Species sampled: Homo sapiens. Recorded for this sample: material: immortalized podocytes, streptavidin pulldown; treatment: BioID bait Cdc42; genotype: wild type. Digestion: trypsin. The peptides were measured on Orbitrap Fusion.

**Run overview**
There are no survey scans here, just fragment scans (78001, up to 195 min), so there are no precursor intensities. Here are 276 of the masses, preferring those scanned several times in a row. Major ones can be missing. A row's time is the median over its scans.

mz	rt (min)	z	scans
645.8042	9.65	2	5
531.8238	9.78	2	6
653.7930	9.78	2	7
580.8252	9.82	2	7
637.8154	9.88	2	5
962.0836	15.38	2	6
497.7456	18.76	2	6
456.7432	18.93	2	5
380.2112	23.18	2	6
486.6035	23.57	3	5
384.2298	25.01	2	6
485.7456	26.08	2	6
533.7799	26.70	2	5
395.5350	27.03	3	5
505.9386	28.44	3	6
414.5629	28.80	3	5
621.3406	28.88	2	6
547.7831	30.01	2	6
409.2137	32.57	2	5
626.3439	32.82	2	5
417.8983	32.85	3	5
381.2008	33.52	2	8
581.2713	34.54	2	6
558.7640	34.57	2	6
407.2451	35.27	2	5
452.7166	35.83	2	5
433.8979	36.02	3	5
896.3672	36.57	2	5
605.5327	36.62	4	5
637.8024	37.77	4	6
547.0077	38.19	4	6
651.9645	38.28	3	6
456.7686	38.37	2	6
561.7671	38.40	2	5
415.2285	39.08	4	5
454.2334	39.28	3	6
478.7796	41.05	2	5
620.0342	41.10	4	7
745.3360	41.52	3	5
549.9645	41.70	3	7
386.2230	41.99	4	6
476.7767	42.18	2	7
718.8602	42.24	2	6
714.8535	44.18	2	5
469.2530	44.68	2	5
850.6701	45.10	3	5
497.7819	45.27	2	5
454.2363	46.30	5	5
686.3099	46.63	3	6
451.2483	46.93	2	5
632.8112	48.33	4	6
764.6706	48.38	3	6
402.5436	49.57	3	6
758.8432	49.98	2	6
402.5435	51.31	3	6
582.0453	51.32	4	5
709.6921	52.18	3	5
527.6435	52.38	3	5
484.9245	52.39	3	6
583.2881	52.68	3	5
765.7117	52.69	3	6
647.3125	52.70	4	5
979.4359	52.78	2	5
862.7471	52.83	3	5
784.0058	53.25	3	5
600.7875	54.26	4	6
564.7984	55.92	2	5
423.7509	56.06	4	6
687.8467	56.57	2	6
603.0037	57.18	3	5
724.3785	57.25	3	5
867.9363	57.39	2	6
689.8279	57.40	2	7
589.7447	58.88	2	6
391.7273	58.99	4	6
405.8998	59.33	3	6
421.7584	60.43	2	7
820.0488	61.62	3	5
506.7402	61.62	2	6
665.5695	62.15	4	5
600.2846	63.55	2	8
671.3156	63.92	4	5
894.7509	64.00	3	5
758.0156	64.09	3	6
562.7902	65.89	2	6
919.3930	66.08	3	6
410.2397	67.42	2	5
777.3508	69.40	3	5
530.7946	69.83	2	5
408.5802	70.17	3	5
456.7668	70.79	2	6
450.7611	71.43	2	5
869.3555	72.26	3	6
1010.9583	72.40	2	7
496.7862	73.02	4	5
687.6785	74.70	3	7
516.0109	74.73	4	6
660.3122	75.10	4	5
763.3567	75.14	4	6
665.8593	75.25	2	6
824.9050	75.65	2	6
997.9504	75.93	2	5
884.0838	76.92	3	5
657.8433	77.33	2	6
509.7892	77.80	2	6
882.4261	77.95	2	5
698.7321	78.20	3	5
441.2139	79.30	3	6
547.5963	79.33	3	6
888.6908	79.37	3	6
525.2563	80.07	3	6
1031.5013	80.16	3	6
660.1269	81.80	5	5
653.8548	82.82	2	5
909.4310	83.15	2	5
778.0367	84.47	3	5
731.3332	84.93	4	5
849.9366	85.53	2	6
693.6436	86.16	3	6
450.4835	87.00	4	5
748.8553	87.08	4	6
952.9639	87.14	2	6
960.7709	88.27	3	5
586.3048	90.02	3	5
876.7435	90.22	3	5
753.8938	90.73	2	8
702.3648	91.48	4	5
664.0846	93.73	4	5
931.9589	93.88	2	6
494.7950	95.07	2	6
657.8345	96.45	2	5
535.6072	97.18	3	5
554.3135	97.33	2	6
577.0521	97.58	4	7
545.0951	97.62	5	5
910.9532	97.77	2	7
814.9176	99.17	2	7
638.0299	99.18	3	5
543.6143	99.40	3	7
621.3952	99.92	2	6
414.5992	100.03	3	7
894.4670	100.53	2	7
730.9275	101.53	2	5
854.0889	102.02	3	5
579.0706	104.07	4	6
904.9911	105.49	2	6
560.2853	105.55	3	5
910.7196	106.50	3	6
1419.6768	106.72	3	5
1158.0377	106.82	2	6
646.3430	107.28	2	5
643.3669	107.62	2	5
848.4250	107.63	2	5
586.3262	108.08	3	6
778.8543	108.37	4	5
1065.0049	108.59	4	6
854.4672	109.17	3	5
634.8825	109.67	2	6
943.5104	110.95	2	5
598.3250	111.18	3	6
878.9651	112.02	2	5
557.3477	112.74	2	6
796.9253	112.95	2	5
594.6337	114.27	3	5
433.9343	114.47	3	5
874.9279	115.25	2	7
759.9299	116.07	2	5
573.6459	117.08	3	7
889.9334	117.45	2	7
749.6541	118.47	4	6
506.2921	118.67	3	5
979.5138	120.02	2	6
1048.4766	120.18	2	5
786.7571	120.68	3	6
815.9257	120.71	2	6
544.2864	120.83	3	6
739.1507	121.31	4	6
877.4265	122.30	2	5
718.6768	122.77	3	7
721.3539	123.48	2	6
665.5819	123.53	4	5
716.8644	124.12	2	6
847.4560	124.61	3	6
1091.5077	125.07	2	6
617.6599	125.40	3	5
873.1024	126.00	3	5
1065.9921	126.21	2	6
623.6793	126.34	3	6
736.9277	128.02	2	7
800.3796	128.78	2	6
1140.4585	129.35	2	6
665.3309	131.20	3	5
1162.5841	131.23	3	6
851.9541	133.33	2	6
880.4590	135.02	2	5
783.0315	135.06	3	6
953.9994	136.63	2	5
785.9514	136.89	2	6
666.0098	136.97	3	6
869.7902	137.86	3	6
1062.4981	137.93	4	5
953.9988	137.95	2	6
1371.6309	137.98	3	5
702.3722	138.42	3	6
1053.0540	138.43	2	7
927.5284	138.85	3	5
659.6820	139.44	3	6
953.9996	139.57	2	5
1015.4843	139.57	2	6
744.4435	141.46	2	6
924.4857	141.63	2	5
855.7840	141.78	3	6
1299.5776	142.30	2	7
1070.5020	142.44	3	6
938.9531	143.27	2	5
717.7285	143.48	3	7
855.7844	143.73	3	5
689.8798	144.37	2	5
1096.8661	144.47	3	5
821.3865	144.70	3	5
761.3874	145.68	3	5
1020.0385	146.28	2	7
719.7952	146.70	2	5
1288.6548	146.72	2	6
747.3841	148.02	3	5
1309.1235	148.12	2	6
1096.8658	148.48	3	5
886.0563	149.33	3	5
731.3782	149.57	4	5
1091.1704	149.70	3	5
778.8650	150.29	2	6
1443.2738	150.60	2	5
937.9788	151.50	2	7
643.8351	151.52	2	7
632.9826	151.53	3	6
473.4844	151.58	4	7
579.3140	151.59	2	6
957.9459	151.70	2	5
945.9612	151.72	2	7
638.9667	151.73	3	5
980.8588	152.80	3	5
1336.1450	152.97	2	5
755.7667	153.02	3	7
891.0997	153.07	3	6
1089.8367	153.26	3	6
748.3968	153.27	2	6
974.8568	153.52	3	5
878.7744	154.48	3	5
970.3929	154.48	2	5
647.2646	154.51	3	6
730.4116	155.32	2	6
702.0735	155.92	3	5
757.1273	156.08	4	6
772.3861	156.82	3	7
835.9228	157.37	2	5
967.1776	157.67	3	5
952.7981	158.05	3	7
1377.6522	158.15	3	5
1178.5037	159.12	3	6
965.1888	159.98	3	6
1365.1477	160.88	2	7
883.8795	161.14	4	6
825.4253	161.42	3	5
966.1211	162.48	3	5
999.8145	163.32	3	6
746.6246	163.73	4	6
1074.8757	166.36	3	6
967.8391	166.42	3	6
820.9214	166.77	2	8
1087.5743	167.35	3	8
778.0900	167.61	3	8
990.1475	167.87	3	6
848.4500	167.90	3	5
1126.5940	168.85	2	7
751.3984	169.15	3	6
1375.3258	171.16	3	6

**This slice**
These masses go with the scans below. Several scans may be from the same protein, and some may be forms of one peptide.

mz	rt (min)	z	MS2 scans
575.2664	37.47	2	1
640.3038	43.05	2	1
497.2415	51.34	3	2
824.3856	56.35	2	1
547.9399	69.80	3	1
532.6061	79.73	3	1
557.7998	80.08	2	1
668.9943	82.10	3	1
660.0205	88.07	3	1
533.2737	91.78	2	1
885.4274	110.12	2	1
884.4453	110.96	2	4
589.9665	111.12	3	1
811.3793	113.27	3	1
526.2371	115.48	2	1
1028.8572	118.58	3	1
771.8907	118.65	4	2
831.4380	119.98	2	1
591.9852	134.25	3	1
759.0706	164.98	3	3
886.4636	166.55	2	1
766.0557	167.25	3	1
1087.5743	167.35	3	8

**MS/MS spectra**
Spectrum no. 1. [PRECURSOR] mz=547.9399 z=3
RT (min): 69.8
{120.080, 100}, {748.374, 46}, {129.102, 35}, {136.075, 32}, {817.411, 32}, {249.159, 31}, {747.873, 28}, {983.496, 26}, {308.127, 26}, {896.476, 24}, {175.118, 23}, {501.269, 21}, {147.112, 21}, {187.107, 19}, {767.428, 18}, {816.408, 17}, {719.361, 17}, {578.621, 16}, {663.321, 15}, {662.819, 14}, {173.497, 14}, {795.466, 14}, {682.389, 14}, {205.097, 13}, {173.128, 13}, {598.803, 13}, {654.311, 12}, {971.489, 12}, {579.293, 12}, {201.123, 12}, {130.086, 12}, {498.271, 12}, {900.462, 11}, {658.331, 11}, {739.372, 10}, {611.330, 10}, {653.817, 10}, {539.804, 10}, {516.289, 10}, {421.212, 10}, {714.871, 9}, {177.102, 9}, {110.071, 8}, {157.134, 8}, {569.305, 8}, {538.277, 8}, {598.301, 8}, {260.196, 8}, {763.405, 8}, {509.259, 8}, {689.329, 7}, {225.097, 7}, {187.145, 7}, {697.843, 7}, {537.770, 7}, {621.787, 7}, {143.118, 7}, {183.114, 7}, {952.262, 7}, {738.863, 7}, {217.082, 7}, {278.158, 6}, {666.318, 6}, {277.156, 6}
Annotated peaks: y1 = 147.112, y2 = 308.127, y3 = 421.212, y6 = 763.405, y7 = 900.462, y8 = 971.489, y10²⁺ = 598.301, y11²⁺ = 662.819, y12²⁺ = 719.361, y13²⁺ = 747.873, b2 = 205.097, y1-H2O = 129.102, y1-NH3 = 130.086, y11-H2O²⁺ = 653.817, y11-NH3²⁺ = 654.311, y13-H2O²⁺ = 738.863, a2 = 177.102, imm(H) = 110.071, imm(F) = 120.080, y11²⁺ isotope = 663.321, y13-H2O²⁺ isotope = 739.372, y13²⁺ isotope = 748.374
Peptide call: FGLESHAHTIQIC[Carboxymethyl]K (confidence 0.99)

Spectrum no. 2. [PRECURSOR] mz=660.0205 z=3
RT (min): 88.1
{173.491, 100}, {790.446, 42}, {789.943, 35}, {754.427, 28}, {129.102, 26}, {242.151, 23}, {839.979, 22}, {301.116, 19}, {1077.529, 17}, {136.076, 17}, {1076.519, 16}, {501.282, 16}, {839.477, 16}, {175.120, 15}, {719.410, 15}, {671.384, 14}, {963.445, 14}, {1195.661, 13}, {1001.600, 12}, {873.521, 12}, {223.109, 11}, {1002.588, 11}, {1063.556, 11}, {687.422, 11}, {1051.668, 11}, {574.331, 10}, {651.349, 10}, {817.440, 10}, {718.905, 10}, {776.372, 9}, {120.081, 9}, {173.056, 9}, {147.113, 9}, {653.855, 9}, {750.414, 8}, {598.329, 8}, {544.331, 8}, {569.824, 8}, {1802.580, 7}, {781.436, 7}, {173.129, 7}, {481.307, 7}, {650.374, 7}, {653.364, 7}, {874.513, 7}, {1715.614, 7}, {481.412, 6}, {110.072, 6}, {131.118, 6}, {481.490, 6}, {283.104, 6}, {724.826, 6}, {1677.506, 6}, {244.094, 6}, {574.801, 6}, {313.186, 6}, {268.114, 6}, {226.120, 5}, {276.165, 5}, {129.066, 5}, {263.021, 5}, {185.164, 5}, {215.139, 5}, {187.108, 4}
Annotated peaks: y1 = 175.120, y5 = 574.331, y6 = 687.422, y8 = 873.521, y10²⁺ = 569.824, y11 = 1195.661, y11²⁺ = 598.329, y13²⁺ = 718.905, y14²⁺ = 754.427, y15²⁺ = 789.943, y16²⁺ = 839.477, b2 = 173.056, b3 = 301.116, y12-H2O²⁺ = 653.364, y12-NH3²⁺ = 653.855, y15-NH3²⁺ = 781.436, b3-H2O = 283.104, int VAA = 242.151, int ALQ = 313.186, imm(H) = 110.072, y13²⁺ isotope = 719.410, y15²⁺ isotope = 790.446, y16²⁺ isotope = 839.979
Peptide call: GDQVAALQGHQSVIQALSR (confidence 0.99)

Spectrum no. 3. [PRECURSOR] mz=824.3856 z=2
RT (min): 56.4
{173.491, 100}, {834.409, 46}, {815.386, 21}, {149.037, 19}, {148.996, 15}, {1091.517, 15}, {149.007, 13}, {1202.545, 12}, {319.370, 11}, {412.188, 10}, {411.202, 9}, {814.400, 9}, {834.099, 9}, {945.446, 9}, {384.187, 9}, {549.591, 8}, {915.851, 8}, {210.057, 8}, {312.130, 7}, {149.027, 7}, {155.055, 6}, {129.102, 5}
Annotated peaks: y8 = 834.409, y10 = 1091.517, y1-H2O = 129.102, y9-NH3 = 945.446, y11-NH3 = 1202.545, b3-H2O = 312.130, b4-H2O = 411.202, b4-NH3 = 412.188, prec-H2O²⁺ = 815.386, int QPGT = 384.187
Peptide call: QNSVQEQPGTAC[Carboxymethyl]LSK (confidence 0.60); else none of these (confidence 0.40)

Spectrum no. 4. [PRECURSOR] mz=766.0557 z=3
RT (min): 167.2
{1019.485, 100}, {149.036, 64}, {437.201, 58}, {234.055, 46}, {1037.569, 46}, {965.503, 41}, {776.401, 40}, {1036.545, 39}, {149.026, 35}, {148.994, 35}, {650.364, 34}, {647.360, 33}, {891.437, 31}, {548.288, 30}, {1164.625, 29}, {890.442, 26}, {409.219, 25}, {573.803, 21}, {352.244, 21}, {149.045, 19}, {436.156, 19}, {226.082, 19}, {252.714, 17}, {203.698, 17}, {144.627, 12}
Annotated peaks: y3 = 409.219, y5 = 650.364, y8 = 965.503, y9 = 1036.545, y10 = 1164.625, b5 = 548.288, b6 = 647.360, b7 = 776.401, b8 = 890.442, b9 = 1019.485, y10-H2O²⁺ = 573.803
Peptide call: [Gln->pyro-Glu]-QSVHIVENEIQASIDQIFSR (confidence 0.90)

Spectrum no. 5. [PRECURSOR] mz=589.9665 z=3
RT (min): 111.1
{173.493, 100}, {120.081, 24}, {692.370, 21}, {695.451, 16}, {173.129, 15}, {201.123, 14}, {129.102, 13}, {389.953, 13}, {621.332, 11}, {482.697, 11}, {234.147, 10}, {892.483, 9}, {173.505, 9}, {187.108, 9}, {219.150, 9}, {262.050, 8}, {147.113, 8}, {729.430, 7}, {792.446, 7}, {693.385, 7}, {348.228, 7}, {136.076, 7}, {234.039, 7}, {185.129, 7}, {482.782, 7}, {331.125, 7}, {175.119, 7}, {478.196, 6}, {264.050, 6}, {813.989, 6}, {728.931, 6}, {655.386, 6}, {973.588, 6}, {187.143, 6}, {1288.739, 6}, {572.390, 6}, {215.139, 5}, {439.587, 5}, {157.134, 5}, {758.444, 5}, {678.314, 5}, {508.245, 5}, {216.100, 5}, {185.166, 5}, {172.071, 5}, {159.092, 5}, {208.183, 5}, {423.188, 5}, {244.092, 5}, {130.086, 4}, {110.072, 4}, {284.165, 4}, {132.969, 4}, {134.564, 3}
Annotated peaks: y1 = 147.113, y2 = 234.147, y4 = 508.245, y5 = 621.332, y6 = 692.370, y8 = 892.483, b2 = 201.123, b6 = 678.314, y1-H2O = 129.102, y1-NH3 = 130.086, a2 = 173.129, int SQD = 331.125, int FSQD = 478.196, imm(F) = 120.081
Peptide call: VTFSQDPTTVALC[Carboxymethyl]ISK (confidence 0.99)

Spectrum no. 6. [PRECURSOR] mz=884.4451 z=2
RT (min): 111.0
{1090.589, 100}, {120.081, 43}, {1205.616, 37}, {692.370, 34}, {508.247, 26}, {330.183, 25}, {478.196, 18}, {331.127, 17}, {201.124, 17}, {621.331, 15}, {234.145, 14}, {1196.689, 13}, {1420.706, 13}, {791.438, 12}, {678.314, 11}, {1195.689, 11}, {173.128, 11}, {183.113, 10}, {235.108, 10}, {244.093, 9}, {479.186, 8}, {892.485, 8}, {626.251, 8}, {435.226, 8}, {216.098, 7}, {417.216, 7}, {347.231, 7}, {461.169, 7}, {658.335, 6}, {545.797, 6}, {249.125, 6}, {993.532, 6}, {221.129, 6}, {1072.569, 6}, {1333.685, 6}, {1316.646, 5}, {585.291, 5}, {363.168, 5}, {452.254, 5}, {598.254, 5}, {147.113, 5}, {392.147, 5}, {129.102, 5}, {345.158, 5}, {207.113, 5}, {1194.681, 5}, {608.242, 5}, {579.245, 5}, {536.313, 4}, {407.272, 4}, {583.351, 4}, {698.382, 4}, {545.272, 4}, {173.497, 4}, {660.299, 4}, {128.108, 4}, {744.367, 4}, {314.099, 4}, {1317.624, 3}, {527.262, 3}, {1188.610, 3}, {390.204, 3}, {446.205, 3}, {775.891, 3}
Same neutral mass as scan 5, at another charge and at about the same time. Shared peaks include scan 5's b2, b6, y1, y2, y4, y5, y6 and y8.
Annotated peaks: y1 = 147.113, y2 = 234.145, y3 = 347.231, y4 = 508.247, y5 = 621.331, y6 = 692.370, y7 = 791.438, y8 = 892.485, y9 = 993.532, y10 = 1090.589, y10²⁺ = 545.797, y11 = 1205.616, y12 = 1333.685, y13 = 1420.706, b2 = 201.124, b4 = 435.226, b6 = 678.314, y1-H2O = 129.102, y10-H2O = 1072.569, y12-NH3 = 1316.646, y12-H2O²⁺ = 658.335, b2-H2O = 183.113, b3-H2O = 330.183, b4-H2O = 417.216, b5-H2O = 545.272, b6-H2O = 660.299, a2 = 173.128, int FS-CO = 207.113, int SQ = 216.098, int TF-CO = 221.129, int FS = 235.108, int QD = 244.093, int TF = 249.125, int SQD = 331.127, int FSQ-H2O = 345.158, int FSQ = 363.168, int FSQD = 478.196, int PTTVAL = 583.351, imm(F) = 120.081
Peptide call: VTFSQDPTTVALC[Carboxymethyl]ISK (confidence 0.99)

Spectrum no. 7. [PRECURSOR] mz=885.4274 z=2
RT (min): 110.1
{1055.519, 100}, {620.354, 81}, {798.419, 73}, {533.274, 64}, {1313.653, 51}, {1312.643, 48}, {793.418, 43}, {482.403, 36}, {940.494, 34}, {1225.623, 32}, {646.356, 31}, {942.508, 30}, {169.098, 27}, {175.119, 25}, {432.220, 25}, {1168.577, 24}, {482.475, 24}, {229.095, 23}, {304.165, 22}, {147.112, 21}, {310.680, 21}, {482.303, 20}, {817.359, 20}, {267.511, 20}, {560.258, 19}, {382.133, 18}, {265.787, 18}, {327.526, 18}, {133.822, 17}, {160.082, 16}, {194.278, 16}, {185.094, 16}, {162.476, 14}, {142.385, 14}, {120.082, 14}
Annotated peaks: y1 = 175.119, y2 = 304.165, y3 = 432.220, y4 = 533.274, y5 = 646.356, y6 = 793.418, y7 = 940.494, y8 = 1055.519, y9 = 1168.577, y10 = 1225.623, y11 = 1312.643, b3 = 229.095, imm(F) = 120.082, y11 isotope = 1313.653
Peptide call: GGNQTSGIDFFITQER (confidence 0.99)

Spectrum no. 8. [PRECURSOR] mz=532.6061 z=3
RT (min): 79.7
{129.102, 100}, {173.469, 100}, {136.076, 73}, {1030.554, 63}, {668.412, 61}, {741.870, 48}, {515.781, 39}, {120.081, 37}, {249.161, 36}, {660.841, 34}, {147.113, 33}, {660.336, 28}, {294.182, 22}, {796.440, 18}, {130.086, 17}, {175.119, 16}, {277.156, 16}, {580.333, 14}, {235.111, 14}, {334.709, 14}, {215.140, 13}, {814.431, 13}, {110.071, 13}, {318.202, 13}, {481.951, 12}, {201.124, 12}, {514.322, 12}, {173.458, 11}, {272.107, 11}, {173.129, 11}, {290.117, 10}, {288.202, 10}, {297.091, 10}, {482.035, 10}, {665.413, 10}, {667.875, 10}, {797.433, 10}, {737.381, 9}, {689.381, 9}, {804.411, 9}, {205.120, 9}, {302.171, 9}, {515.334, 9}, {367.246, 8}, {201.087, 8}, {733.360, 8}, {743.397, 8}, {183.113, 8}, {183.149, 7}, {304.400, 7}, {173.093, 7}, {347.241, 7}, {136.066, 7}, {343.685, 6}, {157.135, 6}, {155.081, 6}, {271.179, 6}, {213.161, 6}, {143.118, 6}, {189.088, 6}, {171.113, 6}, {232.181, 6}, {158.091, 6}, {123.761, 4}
Annotated peaks: y1 = 147.113, y2 = 294.182, y6 = 796.440, y8 = 1030.554, y8²⁺ = 515.781, y10²⁺ = 660.336, y11²⁺ = 741.870, b2 = 277.156, y1-H2O = 129.102, y1-NH3 = 130.086, y11-NH3²⁺ = 733.360, a2 = 249.161, int PHFNQL = 737.381, imm(H) = 110.071, imm(F) = 120.081, imm(Y) = 136.076, y10²⁺ isotope = 660.841
Peptide call: IYC[Carboxymethyl]KPHFNQLFK (confidence 0.99)

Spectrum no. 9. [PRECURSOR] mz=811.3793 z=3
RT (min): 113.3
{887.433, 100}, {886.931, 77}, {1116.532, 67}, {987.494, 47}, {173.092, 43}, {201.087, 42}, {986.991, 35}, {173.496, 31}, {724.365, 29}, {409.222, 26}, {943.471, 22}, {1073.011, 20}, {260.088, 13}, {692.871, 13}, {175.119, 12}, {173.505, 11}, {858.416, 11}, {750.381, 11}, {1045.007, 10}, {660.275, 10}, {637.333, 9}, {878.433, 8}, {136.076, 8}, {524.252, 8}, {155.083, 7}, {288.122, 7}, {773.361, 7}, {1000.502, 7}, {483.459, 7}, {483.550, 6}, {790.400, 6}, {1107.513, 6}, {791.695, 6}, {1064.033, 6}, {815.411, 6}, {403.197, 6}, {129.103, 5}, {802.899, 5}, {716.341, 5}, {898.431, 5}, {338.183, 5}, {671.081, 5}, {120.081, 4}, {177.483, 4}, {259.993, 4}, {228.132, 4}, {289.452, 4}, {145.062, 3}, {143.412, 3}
Annotated peaks: y1 = 175.119, y2 = 338.183, y3 = 409.222, y4 = 524.252, y5 = 637.333, y6 = 724.365, y7 = 887.433, y8 = 1000.502, y11²⁺ = 692.871, y12²⁺ = 750.381, y14²⁺ = 858.416, y15²⁺ = 886.931, y16²⁺ = 943.471, y17²⁺ = 986.991, y19²⁺ = 1073.011, y20²⁺ = 1116.532, b2 = 201.087, b3 = 288.122, b7 = 660.275, b15²⁺ = 773.361, y20-H2O²⁺ = 1107.513, a2 = 173.092, int SG = 145.062, int SGD = 260.088, imm(Y) = 136.076, y17²⁺ isotope = 987.494
Peptide call: AESGDSLGSEDRDLLYSIDAYR (confidence 0.99)

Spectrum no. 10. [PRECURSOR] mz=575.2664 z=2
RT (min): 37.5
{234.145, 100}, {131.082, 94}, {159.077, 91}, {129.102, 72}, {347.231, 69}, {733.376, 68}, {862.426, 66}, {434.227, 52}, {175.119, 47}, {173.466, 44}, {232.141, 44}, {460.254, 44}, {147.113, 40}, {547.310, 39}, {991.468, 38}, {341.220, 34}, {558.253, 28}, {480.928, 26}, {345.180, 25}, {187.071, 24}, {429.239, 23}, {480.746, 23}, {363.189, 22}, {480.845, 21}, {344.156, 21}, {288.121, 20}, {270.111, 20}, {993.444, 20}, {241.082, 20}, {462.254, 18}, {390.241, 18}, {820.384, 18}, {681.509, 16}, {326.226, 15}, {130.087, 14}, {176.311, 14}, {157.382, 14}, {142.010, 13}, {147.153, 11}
Annotated peaks: y1 = 147.113, y2 = 234.145, y3 = 363.189, y4 = 434.227, y5 = 547.310, y7 = 733.376, y8 = 862.426, y9 = 991.468, b2 = 159.077, b3 = 288.121, y1-H2O = 129.102, y1-NH3 = 130.087, y3-H2O = 345.180, b3-H2O = 270.111, a2 = 131.082, int EG = 187.071
Peptide call: SAEEGELAESK (confidence 0.99)

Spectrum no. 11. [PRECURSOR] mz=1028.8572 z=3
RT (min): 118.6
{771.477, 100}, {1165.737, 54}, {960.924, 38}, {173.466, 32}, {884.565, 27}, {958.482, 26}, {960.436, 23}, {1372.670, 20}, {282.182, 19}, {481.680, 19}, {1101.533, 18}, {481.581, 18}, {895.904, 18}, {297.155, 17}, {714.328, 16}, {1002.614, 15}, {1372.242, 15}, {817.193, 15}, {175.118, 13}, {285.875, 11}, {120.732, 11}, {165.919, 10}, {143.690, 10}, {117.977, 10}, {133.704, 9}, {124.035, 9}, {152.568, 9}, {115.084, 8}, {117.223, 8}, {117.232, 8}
Annotated peaks: y1 = 175.118, y7 = 771.477, y8 = 884.565, y11 = 1165.737, b13²⁺ = 714.328, b16²⁺ = 895.904, b17²⁺ = 960.436, int PAL = 282.182
Peptide call: ADGVTVTC[Carboxymethyl]KVEHESFEEPALIPVTLSVR (confidence 0.60); else none of these (confidence 0.40)

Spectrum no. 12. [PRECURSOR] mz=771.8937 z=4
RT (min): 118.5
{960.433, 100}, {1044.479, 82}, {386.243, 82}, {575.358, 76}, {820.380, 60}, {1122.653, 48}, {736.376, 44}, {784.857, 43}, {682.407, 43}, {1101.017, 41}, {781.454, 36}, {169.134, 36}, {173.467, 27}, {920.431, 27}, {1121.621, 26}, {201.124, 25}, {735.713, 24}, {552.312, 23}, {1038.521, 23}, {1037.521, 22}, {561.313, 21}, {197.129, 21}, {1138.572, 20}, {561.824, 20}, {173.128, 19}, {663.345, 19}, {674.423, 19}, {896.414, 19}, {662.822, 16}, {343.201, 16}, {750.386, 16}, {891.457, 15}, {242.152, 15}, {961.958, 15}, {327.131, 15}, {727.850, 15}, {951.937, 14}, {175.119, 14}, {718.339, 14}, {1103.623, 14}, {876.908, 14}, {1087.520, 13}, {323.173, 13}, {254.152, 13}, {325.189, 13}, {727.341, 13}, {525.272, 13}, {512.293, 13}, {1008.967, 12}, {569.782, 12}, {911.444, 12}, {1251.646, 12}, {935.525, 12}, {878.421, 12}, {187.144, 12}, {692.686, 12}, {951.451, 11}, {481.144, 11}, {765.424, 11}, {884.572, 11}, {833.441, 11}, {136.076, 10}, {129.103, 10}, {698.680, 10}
Annotated peaks: y1 = 175.119, y5 = 575.358, y6 = 674.423, y7²⁺ = 386.243, y8 = 884.572, b17²⁺ = 960.433, b18²⁺ = 1008.967, b19²⁺ = 1044.479, b20²⁺ = 1101.017, b6-H2O = 525.272
Peptide call: ADGVTVTC[Carboxymethyl]KVEHESFEEPALIPVTLSVR (confidence 0.90)

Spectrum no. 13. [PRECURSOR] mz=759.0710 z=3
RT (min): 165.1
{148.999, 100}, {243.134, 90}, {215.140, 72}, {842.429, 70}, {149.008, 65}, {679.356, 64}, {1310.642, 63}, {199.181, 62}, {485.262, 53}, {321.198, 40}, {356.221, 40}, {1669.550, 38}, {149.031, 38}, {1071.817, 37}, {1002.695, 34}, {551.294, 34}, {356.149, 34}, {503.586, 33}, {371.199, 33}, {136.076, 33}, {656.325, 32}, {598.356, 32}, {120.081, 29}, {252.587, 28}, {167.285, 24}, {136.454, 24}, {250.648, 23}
Annotated peaks: -
Peptide call: no peptide assigned

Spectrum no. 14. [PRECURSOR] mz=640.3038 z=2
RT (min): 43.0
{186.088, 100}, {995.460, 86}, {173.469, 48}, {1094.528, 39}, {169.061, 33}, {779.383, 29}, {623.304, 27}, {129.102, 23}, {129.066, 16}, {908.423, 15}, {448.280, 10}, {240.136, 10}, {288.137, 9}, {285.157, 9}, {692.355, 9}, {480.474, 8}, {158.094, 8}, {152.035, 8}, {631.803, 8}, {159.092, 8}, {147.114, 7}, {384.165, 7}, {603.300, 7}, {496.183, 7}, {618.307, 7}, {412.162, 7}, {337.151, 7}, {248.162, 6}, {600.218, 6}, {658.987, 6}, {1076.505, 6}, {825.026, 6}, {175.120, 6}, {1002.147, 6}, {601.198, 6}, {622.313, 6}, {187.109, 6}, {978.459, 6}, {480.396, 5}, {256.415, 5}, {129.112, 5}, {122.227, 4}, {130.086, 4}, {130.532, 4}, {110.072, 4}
Annotated peaks: y1 = 147.114, y2 = 248.162, y4 = 448.280, y6 = 692.355, y7 = 779.383, y8 = 908.423, y9 = 995.460, y10 = 1094.528, b2 = 186.088, b3 = 285.157, y1-H2O = 129.102, y1-NH3 = 130.086, b2-NH3 = 169.061, a2 = 158.094, int VS = 187.109
Peptide call: GQVSESEDSITK (confidence 0.99)

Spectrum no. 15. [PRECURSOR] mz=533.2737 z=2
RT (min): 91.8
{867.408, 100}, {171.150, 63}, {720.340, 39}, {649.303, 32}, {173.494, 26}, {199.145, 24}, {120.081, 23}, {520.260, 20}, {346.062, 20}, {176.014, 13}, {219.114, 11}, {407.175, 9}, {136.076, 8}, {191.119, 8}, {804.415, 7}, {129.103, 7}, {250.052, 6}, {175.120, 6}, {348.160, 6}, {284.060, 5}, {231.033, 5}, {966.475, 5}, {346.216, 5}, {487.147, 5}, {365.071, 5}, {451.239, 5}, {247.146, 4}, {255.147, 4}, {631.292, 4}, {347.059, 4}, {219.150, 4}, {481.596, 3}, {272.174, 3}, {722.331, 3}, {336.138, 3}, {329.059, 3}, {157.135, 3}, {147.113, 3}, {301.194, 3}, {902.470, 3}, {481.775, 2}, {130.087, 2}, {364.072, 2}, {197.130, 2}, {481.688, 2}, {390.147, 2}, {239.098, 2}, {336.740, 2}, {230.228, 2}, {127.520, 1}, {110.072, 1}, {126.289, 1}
Annotated peaks: y1 = 175.120, y2 = 336.138, y3 = 407.175, y4 = 520.260, y5 = 649.303, y6 = 720.340, y7 = 867.408, y8 = 966.475, b2 = 199.145, b3 = 346.216, y3-NH3 = 390.147, y5-H2O = 631.292, a2 = 171.150, int FA-CO = 191.119, int FA = 219.114, int VF-CO = 219.150, int VF = 247.146, int FAE = 348.160, imm(F) = 120.081
Peptide call: VVFAELAC[Carboxymethyl]R (confidence 0.99)

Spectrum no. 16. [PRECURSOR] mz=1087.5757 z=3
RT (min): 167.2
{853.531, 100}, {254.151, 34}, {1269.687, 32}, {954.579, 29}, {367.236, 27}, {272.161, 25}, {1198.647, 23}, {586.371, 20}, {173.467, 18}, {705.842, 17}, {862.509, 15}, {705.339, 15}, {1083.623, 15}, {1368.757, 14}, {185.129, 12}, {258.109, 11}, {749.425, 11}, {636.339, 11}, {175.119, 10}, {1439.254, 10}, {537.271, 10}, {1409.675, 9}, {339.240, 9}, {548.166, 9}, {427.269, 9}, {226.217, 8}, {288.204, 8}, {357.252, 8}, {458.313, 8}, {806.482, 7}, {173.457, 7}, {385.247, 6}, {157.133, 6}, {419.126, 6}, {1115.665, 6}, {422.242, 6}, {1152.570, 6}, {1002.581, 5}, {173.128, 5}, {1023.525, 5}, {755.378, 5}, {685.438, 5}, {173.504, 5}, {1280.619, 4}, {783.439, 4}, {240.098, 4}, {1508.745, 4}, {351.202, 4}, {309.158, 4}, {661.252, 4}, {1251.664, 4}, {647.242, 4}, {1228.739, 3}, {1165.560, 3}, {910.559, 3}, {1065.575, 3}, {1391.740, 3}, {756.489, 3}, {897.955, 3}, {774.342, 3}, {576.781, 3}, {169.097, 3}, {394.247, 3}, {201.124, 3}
Annotated peaks: y1 = 175.119, y2 = 288.204, y4 = 458.313, y5 = 586.371, y6 = 685.438, y8 = 853.531, y8²⁺ = 427.269, y9 = 954.579, y10 = 1083.623, y11 = 1198.647, y12 = 1269.687, y13 = 1368.757, b2 = 185.129, b3 = 272.161, b4 = 385.247, b8 = 806.482, b3-H2O = 254.151, b4-H2O = 367.236, b12-H2O = 1228.739, a2 = 157.133, a4 = 357.252, int PA = 169.097, int LS-CO = 173.128, int LS = 201.124, int EQ-H2O = 240.098, int EQ = 258.109, int PPN = 309.158, int C[Carboxymethyl]EQ = 419.126, int IPPN = 422.242, int PPNID = 537.271, int C[Carboxymethyl]EQE = 548.166, int PPNIDV = 636.339
Peptide call: ALSIPPNIDVLLC[Carboxymethyl]EQEVVADETPAVQAVLR (confidence 0.99)

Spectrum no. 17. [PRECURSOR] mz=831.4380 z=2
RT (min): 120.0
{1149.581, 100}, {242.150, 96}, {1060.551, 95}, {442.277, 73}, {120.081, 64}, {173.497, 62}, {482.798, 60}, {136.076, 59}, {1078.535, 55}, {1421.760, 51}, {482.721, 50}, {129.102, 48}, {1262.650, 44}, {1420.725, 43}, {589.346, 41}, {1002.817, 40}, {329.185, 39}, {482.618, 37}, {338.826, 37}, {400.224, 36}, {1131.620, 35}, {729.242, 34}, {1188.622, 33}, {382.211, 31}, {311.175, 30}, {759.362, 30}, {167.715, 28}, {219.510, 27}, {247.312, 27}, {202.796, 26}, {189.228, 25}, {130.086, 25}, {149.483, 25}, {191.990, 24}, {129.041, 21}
Annotated peaks: y4 = 442.277, y5 = 589.346, y9 = 1078.535, y10 = 1149.581, y11 = 1262.650, y13 = 1420.725, b2 = 242.150, b3 = 329.185, b4 = 400.224, b3-H2O = 311.175, b4-H2O = 382.211, imm(F) = 120.081
Peptide call: IQSAIAC[Carboxymethyl]TNIFPLGR (confidence 0.99)

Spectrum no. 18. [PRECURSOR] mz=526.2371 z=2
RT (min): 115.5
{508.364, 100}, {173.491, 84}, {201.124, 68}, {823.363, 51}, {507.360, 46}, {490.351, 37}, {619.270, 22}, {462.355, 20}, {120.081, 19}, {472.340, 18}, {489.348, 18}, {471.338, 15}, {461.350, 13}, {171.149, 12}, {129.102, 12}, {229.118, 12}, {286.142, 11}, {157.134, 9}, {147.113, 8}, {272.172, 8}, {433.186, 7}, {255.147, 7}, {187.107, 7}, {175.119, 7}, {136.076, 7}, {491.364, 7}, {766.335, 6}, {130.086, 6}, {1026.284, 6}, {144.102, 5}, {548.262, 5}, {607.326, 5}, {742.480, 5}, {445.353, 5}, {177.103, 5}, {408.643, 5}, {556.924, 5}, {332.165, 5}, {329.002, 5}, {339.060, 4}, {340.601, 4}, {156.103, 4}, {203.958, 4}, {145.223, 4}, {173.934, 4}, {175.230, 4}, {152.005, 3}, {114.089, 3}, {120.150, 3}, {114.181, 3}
Annotated peaks: y1 = 175.119, y2 = 272.172, y3 = 433.186, y4 = 619.270, y5 = 766.335, y6 = 823.363, b2 = 229.118, b3 = 286.142, y2-NH3 = 255.147, a2 = 201.124, imm(F) = 120.081
Peptide call: DIGFWC[Carboxymethyl]PR (confidence 0.99)

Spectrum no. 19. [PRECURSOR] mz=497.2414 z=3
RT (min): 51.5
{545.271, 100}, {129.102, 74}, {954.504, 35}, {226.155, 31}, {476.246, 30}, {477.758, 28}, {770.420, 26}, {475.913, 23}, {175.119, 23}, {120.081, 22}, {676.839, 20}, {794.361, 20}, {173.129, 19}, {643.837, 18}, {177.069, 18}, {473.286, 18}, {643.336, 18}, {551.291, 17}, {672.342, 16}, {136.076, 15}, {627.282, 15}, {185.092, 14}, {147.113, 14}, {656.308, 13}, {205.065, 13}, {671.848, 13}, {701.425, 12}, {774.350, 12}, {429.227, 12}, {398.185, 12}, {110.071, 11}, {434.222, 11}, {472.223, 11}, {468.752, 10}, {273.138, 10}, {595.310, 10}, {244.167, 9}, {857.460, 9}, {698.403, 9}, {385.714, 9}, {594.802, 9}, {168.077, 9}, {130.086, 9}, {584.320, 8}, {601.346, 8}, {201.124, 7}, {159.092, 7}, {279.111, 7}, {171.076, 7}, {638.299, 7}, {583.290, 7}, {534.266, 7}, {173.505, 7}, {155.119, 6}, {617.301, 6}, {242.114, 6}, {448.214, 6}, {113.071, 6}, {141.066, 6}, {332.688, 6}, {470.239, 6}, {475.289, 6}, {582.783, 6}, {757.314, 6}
Annotated peaks: y1 = 175.119, y4 = 448.214, y5 = 545.271, y5²⁺ = 273.138, y7 = 770.420, y7²⁺ = 385.714, y8 = 857.460, y8²⁺ = 429.227, y9 = 954.504, y9²⁺ = 477.758, y10²⁺ = 551.291, y11²⁺ = 594.802, y12²⁺ = 643.336, y13²⁺ = 671.848, b2 = 205.065, y9-H2O²⁺ = 468.752, b2-CH4SO = 141.066, b5-CH4SO = 472.223, b7-CH4SO = 656.308, a2 = 177.069, prec-CH4SO³⁺ = 475.913, int GPS = 242.114, imm(F) = 120.081, prec-CH4SO³⁺ isotope = 476.246, y12²⁺ isotope = 643.837
Peptide call: M[Oxidation]GPSFPSPKPGSER (confidence 0.99)

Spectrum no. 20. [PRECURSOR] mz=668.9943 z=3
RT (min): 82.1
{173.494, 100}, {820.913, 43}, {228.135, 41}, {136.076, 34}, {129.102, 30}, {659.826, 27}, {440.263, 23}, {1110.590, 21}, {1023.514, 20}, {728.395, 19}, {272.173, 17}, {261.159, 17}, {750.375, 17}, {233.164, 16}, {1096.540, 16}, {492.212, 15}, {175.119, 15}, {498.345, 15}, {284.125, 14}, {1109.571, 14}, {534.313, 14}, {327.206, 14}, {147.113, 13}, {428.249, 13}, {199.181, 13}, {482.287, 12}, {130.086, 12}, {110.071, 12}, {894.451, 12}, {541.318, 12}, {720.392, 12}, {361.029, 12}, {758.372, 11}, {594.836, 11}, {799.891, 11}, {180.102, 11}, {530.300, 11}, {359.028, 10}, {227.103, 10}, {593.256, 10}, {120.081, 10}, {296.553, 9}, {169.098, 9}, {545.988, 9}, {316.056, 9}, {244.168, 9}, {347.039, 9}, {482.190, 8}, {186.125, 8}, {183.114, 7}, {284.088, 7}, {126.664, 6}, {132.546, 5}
Annotated peaks: y1 = 175.119, y2 = 272.173, y3²⁺ = 186.125, y4 = 534.313, y5 = 720.392, y9 = 1109.571, y12²⁺ = 758.372, b2 = 228.135, b3 = 327.206, imm(Y) = 136.076
Peptide call: INVYYNESSSQK[Carboxymethyl]YVPR (confidence 0.70); else none of these (confidence 0.30)

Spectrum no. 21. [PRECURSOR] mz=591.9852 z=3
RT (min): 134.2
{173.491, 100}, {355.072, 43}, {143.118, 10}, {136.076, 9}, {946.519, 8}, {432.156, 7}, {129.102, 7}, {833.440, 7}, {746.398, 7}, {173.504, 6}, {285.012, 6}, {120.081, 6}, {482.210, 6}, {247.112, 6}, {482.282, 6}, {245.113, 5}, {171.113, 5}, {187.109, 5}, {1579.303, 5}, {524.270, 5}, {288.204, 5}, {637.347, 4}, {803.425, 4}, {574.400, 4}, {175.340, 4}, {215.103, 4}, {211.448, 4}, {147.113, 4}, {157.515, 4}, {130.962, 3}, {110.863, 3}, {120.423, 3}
Annotated peaks: y1 = 147.113, y7 = 746.398, y8 = 833.440, y9 = 946.519, b2 = 171.113, y1-H2O = 129.102, y3-NH3²⁺ = 187.109, a2 = 143.118
Peptide call: GLLC[Carboxymethyl]LGNVISALGDDKK (confidence 0.90)

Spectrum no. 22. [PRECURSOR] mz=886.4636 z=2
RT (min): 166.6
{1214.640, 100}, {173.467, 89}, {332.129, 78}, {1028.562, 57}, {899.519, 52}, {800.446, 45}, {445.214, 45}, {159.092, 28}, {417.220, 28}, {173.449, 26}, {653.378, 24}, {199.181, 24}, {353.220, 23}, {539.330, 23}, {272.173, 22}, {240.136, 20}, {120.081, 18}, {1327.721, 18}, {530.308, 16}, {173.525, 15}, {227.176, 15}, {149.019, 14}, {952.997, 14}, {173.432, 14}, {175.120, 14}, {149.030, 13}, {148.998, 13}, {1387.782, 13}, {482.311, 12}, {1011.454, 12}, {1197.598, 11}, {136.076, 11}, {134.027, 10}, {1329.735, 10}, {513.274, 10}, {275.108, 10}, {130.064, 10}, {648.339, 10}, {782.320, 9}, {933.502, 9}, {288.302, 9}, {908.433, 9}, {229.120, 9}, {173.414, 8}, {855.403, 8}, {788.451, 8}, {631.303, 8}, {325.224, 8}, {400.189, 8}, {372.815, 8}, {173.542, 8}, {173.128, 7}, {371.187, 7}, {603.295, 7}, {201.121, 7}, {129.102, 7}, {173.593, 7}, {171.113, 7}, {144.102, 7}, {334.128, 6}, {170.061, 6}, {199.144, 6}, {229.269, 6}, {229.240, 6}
Annotated peaks: y1 = 175.120, y2 = 272.173, y4 = 482.311, y5 = 539.330, y6 = 653.378, y7 = 800.446, y8 = 899.519, y9 = 1028.562, y10 = 1214.640, y11 = 1327.721, b2 = 171.113, b3 = 332.129, b4 = 445.214, a4 = 417.220, int LI-CO = 199.181, int LI = 227.176, int EV = 229.120, int C[Carboxymethyl]L = 275.108, imm(F) = 120.081, imm(W) = 159.092
Peptide call: LGC[Carboxymethyl]LIWEVFNGPLPR (confidence 0.99)

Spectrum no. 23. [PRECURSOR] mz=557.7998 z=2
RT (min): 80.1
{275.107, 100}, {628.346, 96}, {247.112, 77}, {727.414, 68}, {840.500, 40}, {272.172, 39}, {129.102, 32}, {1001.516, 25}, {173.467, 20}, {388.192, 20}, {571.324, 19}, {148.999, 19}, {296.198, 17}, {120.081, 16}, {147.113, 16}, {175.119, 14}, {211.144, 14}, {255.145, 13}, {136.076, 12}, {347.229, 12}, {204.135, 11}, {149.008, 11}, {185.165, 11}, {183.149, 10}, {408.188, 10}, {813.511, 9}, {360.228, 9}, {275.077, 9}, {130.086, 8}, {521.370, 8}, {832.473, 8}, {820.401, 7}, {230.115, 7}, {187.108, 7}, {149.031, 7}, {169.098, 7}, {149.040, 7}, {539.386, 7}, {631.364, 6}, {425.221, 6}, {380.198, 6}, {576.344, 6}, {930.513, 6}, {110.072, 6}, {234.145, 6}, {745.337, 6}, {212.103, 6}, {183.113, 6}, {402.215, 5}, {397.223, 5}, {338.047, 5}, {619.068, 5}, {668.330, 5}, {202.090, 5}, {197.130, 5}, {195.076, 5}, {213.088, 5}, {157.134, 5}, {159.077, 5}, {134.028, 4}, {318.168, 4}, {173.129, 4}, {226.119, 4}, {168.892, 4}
Annotated peaks: y1 = 147.113, y2 = 204.135, y4 = 360.228, y6 = 571.324, y7 = 628.346, y8 = 727.414, y9 = 840.500, y10 = 1001.516, b2 = 275.107, b3 = 388.192, y1-H2O = 129.102, y1-NH3 = 130.086, y2-NH3 = 187.108, a2 = 247.112, int PN = 212.103
Peptide call: IC[Carboxymethyl]IVGPNGVGK (confidence 0.99)

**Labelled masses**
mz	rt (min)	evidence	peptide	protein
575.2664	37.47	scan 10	SAEEGELAESK	TNKS1BP1
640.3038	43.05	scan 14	GQVSESEDSITK	KIF4A
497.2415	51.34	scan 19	M[Oxidation]GPSFPSPKPGSER	NECTIN2
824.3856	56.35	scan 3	QNSVQEQPGTAC[Carboxymethyl]LSK (uncertain)	ANLN, if the peptide is right
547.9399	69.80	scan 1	FGLESHAHTIQIC[Carboxymethyl]K	ABCF1
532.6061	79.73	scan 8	IYC[Carboxymethyl]KPHFNQLFK	LIMA1
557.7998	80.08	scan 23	IC[Carboxymethyl]IVGPNGVGK	ABCF1
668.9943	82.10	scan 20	INVYYNESSSQK[Carboxymethyl]YVPR (uncertain)	TUBB6, if the peptide is right
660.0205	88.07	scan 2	GDQVAALQGHQSVIQALSR	CAMSAP1
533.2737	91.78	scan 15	VVFAELAC[Carboxymethyl]R	ABCF1
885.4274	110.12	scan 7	GGNQTSGIDFFITQER	SMG9
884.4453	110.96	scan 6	VTFSQDPTTVALC[Carboxymethyl]ISK	NECTIN2
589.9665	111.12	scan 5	VTFSQDPTTVALC[Carboxymethyl]ISK	NECTIN2
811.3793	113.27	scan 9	AESGDSLGSEDRDLLYSIDAYR	ANLN
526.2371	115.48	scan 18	DIGFWC[Carboxymethyl]PR	FZD6
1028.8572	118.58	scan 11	ADGVTVTC[Carboxymethyl]KVEHESFEEPALIPVTLSVR (uncertain)	NECTIN2, if the peptide is right
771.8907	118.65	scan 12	ADGVTVTC[Carboxymethyl]KVEHESFEEPALIPVTLSVR	NECTIN2
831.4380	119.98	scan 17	IQSAIAC[Carboxymethyl]TNIFPLGR	BAZ1A
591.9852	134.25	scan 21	GLLC[Carboxymethyl]LGNVISALGDDKK	KIF4A (or a close relative)
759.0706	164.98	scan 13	no label	-
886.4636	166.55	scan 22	LGC[Carboxymethyl]LIWEVFNGPLPR	SCYL1
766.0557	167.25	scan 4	[Gln->pyro-Glu]-QSVHIVENEIQASIDQIFSR	GOSR2
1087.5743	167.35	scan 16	ALSIPPNIDVLLC[Carboxymethyl]EQEVVADETPAVQAVLR	ABCF1

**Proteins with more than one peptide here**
- Scans 1, 15, 16 and 23: 4 peptides of ATP-binding cassette sub-family F member 1 (ABCF1, Q8NE71). These scans cover residues 353-382, 654-664, 729-742 and 751-759 of its 845 residues.
- Scans 5, 6, 12 and 19: 3 peptides of Nectin-2 (NECTIN2, Q92692). These scans cover residues 89-102, 171-186 and 231-258 of its 538 residues. Scan 11 may belong here too.
- Scans 14 and 21: 2 peptides of Chromosome-associated kinesin KIF4A (KIF4A, O95239). These scans cover residues 266-282 and 807-818 of its 1232 residues. 1 of the peptides could also come from a close relative.